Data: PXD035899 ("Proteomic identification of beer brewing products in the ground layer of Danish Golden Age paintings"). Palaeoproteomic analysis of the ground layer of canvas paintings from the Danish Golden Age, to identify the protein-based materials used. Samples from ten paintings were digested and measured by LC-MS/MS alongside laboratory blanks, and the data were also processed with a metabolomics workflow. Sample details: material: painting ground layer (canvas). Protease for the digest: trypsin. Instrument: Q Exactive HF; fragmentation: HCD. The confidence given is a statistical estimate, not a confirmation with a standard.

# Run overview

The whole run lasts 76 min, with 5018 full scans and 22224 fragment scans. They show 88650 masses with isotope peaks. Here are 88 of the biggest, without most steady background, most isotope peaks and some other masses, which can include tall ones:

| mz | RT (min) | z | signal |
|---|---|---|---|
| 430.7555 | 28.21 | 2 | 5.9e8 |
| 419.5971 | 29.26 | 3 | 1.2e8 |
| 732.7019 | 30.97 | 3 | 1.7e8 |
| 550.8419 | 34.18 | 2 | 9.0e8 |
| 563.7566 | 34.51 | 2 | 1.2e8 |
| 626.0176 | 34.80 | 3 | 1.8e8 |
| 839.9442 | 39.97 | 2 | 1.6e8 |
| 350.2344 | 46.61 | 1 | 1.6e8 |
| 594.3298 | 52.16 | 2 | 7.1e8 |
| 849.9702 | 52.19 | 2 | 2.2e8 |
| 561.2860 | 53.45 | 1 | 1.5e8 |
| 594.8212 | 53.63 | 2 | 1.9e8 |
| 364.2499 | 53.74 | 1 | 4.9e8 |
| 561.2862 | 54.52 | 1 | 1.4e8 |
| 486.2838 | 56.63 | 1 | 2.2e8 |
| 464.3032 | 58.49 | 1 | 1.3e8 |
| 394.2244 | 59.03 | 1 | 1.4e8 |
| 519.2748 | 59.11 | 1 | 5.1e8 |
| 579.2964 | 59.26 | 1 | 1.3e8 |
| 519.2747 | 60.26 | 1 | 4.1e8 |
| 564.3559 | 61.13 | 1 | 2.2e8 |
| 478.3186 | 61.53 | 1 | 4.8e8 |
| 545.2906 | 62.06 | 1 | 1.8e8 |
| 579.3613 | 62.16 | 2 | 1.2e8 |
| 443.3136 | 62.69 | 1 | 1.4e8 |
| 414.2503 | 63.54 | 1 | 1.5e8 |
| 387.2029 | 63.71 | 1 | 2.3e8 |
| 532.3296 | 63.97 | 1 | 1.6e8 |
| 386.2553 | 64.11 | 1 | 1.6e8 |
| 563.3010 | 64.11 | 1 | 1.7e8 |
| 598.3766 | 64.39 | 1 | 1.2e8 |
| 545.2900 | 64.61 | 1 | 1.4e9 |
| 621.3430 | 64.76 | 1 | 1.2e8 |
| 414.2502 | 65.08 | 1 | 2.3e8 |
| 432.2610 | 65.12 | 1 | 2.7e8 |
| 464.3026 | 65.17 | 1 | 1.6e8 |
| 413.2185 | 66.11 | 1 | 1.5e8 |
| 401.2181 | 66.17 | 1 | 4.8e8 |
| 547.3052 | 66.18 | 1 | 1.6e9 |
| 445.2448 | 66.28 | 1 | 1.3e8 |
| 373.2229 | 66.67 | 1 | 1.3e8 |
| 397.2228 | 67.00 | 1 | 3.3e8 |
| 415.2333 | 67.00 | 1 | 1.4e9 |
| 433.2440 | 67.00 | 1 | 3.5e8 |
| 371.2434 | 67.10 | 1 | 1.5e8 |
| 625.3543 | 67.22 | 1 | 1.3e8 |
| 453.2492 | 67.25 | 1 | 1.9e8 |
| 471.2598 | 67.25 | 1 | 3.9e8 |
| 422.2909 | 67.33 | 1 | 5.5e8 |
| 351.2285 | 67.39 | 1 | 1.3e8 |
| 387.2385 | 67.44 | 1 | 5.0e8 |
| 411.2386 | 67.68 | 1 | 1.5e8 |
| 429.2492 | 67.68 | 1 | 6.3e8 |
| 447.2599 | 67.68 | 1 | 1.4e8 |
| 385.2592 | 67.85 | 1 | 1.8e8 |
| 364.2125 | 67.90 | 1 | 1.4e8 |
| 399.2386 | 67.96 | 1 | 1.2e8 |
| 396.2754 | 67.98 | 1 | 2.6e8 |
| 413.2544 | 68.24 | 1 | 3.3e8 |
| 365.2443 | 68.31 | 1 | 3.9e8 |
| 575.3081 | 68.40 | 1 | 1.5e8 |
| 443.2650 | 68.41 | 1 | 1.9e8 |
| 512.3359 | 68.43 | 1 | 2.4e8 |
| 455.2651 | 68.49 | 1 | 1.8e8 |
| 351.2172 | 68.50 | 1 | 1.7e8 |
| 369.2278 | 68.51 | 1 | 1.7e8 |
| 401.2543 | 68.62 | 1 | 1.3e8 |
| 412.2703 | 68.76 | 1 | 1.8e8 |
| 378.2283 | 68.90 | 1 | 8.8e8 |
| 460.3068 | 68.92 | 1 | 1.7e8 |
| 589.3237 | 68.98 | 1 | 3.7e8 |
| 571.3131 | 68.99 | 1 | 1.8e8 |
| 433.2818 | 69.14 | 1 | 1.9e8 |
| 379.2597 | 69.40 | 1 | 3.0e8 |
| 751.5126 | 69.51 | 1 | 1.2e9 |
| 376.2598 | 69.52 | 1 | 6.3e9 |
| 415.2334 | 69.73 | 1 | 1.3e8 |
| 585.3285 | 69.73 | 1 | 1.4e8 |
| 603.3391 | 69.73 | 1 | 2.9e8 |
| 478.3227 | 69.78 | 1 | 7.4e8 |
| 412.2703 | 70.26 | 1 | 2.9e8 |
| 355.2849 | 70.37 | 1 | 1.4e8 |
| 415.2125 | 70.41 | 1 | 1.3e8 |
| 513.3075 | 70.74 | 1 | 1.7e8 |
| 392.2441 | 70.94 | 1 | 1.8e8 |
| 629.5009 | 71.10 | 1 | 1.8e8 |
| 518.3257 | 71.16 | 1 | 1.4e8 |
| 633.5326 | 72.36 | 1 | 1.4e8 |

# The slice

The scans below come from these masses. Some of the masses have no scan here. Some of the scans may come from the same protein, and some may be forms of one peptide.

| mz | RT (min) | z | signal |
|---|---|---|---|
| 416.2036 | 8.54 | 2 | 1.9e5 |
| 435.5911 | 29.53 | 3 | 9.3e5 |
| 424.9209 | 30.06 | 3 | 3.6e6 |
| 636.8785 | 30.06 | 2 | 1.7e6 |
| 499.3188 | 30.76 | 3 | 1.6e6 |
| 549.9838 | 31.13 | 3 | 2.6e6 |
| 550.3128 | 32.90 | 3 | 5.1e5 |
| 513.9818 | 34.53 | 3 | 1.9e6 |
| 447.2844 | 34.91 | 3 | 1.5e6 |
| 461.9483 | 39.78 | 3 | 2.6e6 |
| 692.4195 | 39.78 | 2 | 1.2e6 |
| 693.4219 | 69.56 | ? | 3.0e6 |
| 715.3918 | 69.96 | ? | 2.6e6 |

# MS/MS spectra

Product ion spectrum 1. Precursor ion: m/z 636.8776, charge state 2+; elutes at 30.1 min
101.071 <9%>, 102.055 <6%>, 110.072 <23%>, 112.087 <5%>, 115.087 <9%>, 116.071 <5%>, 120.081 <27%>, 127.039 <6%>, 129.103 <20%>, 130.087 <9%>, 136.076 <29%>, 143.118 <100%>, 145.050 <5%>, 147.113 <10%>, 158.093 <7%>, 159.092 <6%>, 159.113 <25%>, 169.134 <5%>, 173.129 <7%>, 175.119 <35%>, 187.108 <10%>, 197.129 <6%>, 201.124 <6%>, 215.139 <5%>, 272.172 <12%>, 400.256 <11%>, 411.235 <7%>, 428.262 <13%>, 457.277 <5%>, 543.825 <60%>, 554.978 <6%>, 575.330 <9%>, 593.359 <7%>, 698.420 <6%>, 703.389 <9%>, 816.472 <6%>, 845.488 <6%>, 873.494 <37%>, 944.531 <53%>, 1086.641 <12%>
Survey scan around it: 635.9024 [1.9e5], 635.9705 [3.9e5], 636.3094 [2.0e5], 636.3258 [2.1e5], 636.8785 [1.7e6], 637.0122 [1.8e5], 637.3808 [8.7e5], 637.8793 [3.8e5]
Annotated peaks: 101.07 imm. Q | 112.09 imm. R-NH3 | 120.08 imm. F | 158.09 y1-NH3 | 173.13 a2 | 175.12 y1 | 201.12 b2 | 400.26 b4 | 411.24 y4-NH3 | 428.26 y4 | 457.28 b5 | 575.33 y5 | 593.36 y11^2 | 698.42 b7 | 703.39 y6 | 816.47 y7 | 845.49 b8 | 873.49 y8 | 944.53 y9
Rank 1: SIKAGLQFPVGR
Reliability: 0.99
Protein: Histone H2A.2.1 (P02276, Triticum aestivum)

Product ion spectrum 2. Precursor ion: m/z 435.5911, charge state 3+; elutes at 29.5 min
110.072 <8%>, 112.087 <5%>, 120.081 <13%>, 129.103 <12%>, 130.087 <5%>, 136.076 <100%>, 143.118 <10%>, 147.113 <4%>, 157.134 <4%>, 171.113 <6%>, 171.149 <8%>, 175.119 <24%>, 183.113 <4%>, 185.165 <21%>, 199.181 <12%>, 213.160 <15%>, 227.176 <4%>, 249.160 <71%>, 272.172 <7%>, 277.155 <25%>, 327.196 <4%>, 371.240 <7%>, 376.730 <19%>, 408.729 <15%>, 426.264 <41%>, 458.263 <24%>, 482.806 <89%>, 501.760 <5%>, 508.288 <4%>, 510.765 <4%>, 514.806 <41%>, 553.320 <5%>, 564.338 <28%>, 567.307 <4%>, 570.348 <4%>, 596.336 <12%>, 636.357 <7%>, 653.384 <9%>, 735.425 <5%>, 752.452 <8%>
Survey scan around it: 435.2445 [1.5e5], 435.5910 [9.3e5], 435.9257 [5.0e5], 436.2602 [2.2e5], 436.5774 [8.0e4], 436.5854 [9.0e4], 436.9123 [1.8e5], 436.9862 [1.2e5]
Annotated peaks: 112.09 imm. R-NH3 | 136.08 imm. Y | 175.12 y1 | 185.17 int IV-CO | 213.16 int IV | 249.16 a2 | 272.17 y2 | 277.16 b2 | 376.73 y7-CH4SO^2 | 408.73 y7^2 | 426.26 y8-CH4SO^2 | 458.26 y8^2 | 482.81 y9-CH4SO^2 | 508.29 b9-H2O^2 | 514.81 y9^2 | 553.32 y5-NH3 | 564.34 y10-CH4SO^2 | 570.35 y5 | 596.34 y10^2 | 653.38 y6-CH4SO | 752.45 y7-CH4SO
Rank 1: LYIVVM[+15.9949]AARPR
Reliability: 0.99
Protein: Phytocyanin domain-containing protein (LOC123440248, A0A8I6X3E8, Hordeum vulgare)

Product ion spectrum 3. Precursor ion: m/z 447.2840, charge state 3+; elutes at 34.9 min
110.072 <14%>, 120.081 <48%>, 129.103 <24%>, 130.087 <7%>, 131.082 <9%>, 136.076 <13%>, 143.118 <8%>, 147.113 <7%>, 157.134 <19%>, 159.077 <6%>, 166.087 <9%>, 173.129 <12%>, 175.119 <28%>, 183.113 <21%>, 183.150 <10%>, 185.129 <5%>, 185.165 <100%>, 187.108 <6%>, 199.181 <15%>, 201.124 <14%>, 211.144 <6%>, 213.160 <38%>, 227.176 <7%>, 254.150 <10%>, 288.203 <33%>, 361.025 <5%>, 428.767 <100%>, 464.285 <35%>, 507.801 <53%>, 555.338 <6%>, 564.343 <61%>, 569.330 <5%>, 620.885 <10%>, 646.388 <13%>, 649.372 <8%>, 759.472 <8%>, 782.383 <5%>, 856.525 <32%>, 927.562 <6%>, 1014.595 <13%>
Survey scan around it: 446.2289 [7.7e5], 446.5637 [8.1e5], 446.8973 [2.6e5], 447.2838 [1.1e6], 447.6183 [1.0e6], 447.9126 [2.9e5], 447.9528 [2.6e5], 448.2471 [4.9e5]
Annotated peaks: 131.08 int SA-CO | 159.08 int SA | 173.13 int LS-CO | 175.12 y1 | 183.11 int LS-H2O | 183.15 int PL-CO | 185.17 a2 | 199.18 int LL-CO | 201.12 int LS | 211.14 int PL | 213.16 b2 | 227.18 int LL | 288.20 y2 | 428.77 y7^2 | 464.29 y8^2 | 507.80 y9^2 | 555.34 y10-H2O^2 | 564.34 y10^2 | 569.33 int PLSK[+14.0157]E | 620.89 y11^2 | 646.39 y5 | 759.47 y6 | 856.53 y7 | 927.56 y8 | 1014.60 y9
Rank 1: VLLSAPLSK[+14.0157]ELR
Reliability: 0.80
Other possibilities: VLLSAPLSKE[+14.0157]LR (0.10)
Positional isomers that this scan does not fully resolve.
Protein: Large ribosomal subunit protein uL24B (RPL26B, P53221, Saccharomyces cerevisiae) (or a close relative)

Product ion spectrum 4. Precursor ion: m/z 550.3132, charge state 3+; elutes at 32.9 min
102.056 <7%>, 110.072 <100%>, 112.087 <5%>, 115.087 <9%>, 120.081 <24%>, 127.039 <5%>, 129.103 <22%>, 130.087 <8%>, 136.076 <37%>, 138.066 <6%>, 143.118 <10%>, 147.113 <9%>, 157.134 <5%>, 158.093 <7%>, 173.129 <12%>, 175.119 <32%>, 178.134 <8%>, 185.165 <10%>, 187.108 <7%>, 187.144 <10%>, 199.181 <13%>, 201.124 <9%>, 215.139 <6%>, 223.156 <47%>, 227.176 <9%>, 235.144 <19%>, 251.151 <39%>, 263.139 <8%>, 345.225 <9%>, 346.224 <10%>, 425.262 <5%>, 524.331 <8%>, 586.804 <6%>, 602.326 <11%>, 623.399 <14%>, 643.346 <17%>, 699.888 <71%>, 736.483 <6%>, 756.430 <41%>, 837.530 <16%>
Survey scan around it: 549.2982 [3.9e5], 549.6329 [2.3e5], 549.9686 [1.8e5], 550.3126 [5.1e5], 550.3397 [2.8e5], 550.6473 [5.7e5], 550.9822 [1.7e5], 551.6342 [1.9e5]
Annotated peaks: 102.06 imm. E | 110.07 imm. H | 112.09 imm. R-NH3 | 158.09 y1-NH3 | 175.12 y1 | 199.18 int LL-CO | 223.16 a2 | 227.18 int LL | 251.15 b2 | 345.23 y3 | 346.22 b3-H2O | 586.80 y10^2 | 602.33 y5 | 643.35 y11^2 | 699.89 y12^2 | 756.43 y13^2
Rank 1: HLLLAIRN[+0.9840]DQELGR
Reliability: 0.85
Other possibilities: another sequence or form (0.15)
Protein: Histone H2A.2.1 (P02276, Triticum aestivum)

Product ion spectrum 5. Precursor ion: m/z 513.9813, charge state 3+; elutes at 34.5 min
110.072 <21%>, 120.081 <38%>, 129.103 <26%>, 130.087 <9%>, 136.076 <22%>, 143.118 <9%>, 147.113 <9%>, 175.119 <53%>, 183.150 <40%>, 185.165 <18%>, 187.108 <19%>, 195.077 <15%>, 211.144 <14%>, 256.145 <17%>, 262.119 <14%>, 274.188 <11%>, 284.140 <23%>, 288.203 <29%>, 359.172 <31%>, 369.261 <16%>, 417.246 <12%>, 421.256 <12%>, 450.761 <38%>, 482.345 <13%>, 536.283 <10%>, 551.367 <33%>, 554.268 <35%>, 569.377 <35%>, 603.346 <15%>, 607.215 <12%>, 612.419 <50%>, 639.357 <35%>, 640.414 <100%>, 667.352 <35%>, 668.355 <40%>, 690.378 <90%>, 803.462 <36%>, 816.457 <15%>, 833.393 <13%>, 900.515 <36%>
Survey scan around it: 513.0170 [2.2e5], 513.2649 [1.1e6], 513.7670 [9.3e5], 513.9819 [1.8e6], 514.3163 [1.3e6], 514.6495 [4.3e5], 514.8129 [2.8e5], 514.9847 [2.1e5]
Annotated peaks: 175.12 y1 | 183.15 int PL-CO | 211.14 int PL | 288.20 y2 | 369.26 b3 | 417.25 y3 | 450.76 y7^2 | 482.35 b4 | 551.37 b5-H2O | 569.38 b5 | 603.35 y4 | 612.42 a6 | 640.41 b6 | 690.38 y5 | 803.46 y6 | 900.52 y7
Rank 1: RVLLSAPLSK[+58.0055]ELR
Reliability: 0.75
Other possibilities: another sequence or form (0.25)
Protein: Large ribosomal subunit protein uL24B (RPL26B, P53221, Saccharomyces cerevisiae) (or a close relative), if the peptide is right

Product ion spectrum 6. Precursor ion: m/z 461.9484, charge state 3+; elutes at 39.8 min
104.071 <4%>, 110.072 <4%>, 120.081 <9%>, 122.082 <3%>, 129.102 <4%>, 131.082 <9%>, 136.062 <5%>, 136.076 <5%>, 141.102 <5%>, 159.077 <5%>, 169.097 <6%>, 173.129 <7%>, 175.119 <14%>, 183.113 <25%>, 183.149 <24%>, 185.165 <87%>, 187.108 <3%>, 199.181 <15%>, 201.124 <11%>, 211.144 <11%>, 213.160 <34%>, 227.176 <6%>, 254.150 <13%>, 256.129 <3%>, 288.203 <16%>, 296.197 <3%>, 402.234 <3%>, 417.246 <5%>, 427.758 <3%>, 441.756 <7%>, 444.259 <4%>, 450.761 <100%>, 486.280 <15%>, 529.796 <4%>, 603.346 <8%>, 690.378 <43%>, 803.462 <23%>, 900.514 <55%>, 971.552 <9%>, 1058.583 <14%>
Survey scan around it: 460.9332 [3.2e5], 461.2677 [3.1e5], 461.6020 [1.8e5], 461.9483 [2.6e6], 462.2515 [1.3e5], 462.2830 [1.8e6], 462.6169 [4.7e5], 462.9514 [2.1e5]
Annotated peaks: 131.08 int SA-CO | 141.10 int AP-CO | 159.08 int SA | 169.10 int AP | 173.13 int LS-CO | 175.12 y1 | 183.11 int LS-H2O | 183.15 int PL-CO | 185.17 a2 | 199.18 int LL-CO | 201.12 int LS | 211.14 int PL | 213.16 b2 | 227.18 int LL | 256.13 int SAP | 288.20 y2 | 402.23 y6^2 | 417.25 y3 | 441.76 y7-H2O^2 | 450.76 y7^2 | 486.28 y8^2 | 529.80 y9^2 | 603.35 y4 | 690.38 y5 | 803.46 y6 | 900.51 y7 | 971.55 y8 | 1058.58 y9
Rank 1: VLLSAPLSK[+58.0055]ELR
Reliability: 0.75
Other possibilities: another sequence or form (0.25)
Protein: Large ribosomal subunit protein uL24B (RPL26B, P53221, Saccharomyces cerevisiae) (or a close relative), if the peptide is right

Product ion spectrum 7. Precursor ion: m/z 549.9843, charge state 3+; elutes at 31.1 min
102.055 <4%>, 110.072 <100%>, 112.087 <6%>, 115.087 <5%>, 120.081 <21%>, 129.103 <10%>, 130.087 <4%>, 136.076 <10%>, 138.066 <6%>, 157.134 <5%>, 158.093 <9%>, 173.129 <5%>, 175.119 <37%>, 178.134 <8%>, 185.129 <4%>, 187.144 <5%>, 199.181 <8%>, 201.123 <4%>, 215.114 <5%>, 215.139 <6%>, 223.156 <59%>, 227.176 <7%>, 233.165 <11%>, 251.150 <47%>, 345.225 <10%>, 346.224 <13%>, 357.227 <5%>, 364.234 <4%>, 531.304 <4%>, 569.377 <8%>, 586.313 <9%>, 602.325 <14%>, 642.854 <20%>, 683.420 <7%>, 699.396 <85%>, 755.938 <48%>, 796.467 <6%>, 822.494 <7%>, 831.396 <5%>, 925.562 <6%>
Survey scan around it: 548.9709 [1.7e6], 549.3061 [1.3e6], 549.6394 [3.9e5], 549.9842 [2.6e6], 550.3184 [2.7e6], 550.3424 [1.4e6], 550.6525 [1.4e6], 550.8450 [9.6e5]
Relative to scan 4, the neutral mass is about 0.99 Da lighter. The peaks in common include that scan's b2, y1, y3 and y5. Moved by the same mass, divided by the ion's charge: that scan's y10^2 to 586.31, y11^2 to 642.85, y12^2 to 699.40, y13^2 to 755.94.
Annotated peaks: 102.06 imm. E | 110.07 imm. H | 112.09 imm. R-NH3 | 157.13 int LA-CO | 158.09 y1-NH3 | 175.12 y1 | 185.13 int LA | 199.18 int LL-CO | 215.11 y2-NH3 | 223.16 a2 | 227.18 int LL | 251.15 b2 | 345.23 y3 | 346.22 b3-H2O | 364.23 b3 | 586.31 y10^2 | 602.33 y5 | 642.85 y11^2 | 699.40 y12^2 | 755.94 y13^2 | 831.40 y7
Rank 1: HLLLAIRNDQELGR
Reliability: 0.99
Protein: Histone H2A.2.1 (P02276, Triticum aestivum)

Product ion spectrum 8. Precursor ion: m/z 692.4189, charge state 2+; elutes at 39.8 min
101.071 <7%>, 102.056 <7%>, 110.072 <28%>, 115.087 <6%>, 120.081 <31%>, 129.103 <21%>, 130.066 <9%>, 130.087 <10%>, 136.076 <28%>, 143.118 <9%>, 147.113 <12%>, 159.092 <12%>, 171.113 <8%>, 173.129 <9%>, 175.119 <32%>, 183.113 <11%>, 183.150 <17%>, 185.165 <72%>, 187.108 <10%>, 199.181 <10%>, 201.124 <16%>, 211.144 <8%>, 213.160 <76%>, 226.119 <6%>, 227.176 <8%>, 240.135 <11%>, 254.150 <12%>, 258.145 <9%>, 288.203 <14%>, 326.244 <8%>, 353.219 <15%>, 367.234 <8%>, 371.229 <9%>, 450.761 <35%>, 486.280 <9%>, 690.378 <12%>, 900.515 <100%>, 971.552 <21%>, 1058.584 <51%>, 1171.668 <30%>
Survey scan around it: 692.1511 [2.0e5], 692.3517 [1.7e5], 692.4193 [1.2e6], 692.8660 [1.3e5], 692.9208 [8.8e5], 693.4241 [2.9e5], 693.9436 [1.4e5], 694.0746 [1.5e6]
Annotated peaks: 102.06 imm. E | 173.13 int LS-CO | 175.12 y1 | 183.11 int LS-H2O | 183.15 int PL-CO | 185.17 a2 | 199.18 int LL-CO | 201.12 int LS | 211.14 int PL | 213.16 b2 | 227.18 int LL | 288.20 y2 | 326.24 b3 | 450.76 y7^2 | 486.28 y8^2 | 690.38 y5 | 900.52 y7 | 971.55 y8 | 1058.58 y9 | 1171.67 y10
Rank 1: VLLSAPLSK[+58.0055]ELR
Reliability: 0.70
Other possibilities: another sequence or form (0.30)
Protein: Large ribosomal subunit protein uL24B (RPL26B, P53221, Saccharomyces cerevisiae) (or a close relative), if the peptide is right

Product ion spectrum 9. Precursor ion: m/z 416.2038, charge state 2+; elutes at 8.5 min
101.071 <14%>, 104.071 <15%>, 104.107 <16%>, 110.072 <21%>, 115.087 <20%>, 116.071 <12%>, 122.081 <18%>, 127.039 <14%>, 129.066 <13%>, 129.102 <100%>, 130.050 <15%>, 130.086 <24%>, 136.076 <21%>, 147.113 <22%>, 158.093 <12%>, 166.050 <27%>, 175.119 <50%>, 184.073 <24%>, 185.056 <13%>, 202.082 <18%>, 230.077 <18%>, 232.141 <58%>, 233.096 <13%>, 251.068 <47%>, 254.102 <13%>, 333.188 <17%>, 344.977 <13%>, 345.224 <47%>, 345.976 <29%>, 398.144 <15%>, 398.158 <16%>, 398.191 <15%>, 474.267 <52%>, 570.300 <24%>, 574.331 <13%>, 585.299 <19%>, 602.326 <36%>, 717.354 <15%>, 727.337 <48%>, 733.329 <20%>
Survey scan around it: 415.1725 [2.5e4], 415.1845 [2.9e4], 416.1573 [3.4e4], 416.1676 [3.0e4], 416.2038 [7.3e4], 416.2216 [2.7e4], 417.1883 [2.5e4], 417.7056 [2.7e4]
Compared with scan 7, this peptide measures about 816.54 Da lighter. Shared peaks include scan 7's y1, y3 and y5.
Annotated peaks: 101.07 imm. Q | 158.09 y1-NH3 | 175.12 y1 | 202.08 a2 | 230.08 b2 | 232.14 y2 | 345.22 y3 | 474.27 y4 | 585.30 y5-NH3 | 602.33 y5 | 717.35 y6
Rank 1: NDQELGR
Reliability: 0.99
Protein: Histone H2A.2.1 (P02276, Triticum aestivum) (or a close relative)

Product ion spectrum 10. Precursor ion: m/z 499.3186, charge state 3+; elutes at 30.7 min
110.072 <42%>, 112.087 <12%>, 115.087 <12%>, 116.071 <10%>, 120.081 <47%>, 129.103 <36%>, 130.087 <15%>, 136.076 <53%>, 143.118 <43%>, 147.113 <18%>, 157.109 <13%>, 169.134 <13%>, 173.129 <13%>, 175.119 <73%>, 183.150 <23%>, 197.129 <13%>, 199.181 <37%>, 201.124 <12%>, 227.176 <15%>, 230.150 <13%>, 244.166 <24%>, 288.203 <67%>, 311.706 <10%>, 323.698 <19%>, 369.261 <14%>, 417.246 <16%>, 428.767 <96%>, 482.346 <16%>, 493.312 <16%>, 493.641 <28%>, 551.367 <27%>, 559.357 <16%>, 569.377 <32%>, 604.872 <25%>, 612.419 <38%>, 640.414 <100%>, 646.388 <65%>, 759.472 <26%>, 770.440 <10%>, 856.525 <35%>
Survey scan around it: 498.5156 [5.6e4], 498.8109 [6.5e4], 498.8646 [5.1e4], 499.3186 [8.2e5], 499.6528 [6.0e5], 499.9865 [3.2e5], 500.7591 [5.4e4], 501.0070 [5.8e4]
Annotated peaks: 112.09 imm. R-NH3 | 157.11 y1-H2O | 173.13 int LS-CO | 175.12 y1 | 199.18 int LL-CO | 201.12 int LS | 227.18 int LL | 230.15 int SK[+14.0157] | 288.20 y2 | 311.71 b6-H2O^2 | 323.70 y5^2 | 369.26 b3 | 417.25 y3 | 428.77 y7^2 | 482.35 b4 | 493.31 prec-H2O^3 | 493.64 prec-NH3^3 | 551.37 b5-H2O | 559.36 y4 | 569.38 b5 | 604.87 b11^2 | 612.42 a6 | 640.41 b6 | 646.39 y5 | 759.47 y6 | 856.53 y7
Rank 1: RVLLSAPLSK[+14.0157]ELR
Reliability: 0.90
Protein: Large ribosomal subunit protein uL24B (RPL26B, P53221, Saccharomyces cerevisiae) (or a close relative)

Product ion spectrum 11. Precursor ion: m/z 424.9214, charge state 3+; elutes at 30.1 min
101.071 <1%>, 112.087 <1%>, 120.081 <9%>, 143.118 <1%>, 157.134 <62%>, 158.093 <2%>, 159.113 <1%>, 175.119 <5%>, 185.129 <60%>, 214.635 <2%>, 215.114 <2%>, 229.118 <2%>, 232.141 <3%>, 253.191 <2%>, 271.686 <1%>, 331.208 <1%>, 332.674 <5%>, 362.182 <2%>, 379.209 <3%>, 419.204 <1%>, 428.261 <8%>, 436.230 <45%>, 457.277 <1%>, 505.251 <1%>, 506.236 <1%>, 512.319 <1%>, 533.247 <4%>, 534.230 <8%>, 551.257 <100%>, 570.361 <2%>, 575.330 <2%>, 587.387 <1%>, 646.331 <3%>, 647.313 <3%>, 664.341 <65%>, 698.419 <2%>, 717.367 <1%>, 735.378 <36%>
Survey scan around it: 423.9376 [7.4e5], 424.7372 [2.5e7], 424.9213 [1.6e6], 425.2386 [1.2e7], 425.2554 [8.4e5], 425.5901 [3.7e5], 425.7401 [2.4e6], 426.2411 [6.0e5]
The same neutral mass as scan 1, in a different charge state and at about the same time. Recurring here: scan 1's b5, b7, y1, y4 and y5.
Annotated peaks: 101.07 imm. Q | 112.09 imm. R-NH3 | 120.08 imm. F | 158.09 y1-NH3 | 175.12 y1 | 214.64 y4^2 | 215.11 y2-NH3 | 232.14 y2 | 331.21 y3 | 428.26 y4 | 457.28 b5 | 570.36 b6 | 575.33 y5 | 698.42 b7
Rank 1: SIKAGLQFPVGR
Reliability: 0.90
Protein: Histone H2A.2.1 (P02276, Triticum aestivum)

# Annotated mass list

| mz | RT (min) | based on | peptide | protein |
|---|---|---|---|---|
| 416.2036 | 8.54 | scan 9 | NDQELGR | Histone H2A.2.1 (P02276) (or a close relative) |
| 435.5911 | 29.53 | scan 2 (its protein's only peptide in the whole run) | LYIVVM[+15.9949]AARPR | Phytocyanin domain-containing protein (A0A8I6X3E8) (rests on one peptide) |
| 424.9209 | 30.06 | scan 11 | SIKAGLQFPVGR | Histone H2A.2.1 (P02276) |
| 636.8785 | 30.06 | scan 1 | SIKAGLQFPVGR | Histone H2A.2.1 (P02276) |
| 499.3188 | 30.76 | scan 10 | RVLLSAPLSK[+14.0157]ELR | RPL26B (or a close relative) |
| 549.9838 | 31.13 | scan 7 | HLLLAIRNDQELGR | Histone H2A.2.1 (P02276) |
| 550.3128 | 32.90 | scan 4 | HLLLAIRN[+0.9840]DQELGR | Histone H2A.2.1 (P02276) |
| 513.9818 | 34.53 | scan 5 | RVLLSAPLSK[+58.0055]ELR (uncertain) | RPL26B (or a close relative), if the peptide is right |
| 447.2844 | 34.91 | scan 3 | VLLSAPLSK[+14.0157]ELR (site uncertain) | RPL26B (or a close relative) |
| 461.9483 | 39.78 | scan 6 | VLLSAPLSK[+58.0055]ELR (uncertain) | RPL26B (or a close relative), if the peptide is right |
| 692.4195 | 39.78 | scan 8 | VLLSAPLSK[+58.0055]ELR (uncertain) | RPL26B (or a close relative), if the peptide is right |
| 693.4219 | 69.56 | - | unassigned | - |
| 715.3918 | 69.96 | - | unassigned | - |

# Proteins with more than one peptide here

- Scans 1, 4, 7, 9 and 11: 3 peptides of Histone H2A.2.1 (P02276, Triticum aestivum). These scans cover residues 25-36 and 89-102 of its 151 residues. 1 of the peptides could also come from a close relative.
- Scans 3 and 10: 2 peptides of Large ribosomal subunit protein uL24B (RPL26B, P53221, Saccharomyces cerevisiae). These scans cover residues 28-40 of its 127 residues. Each could also come from a close relative. Scans 5, 6 and 8 may belong here too.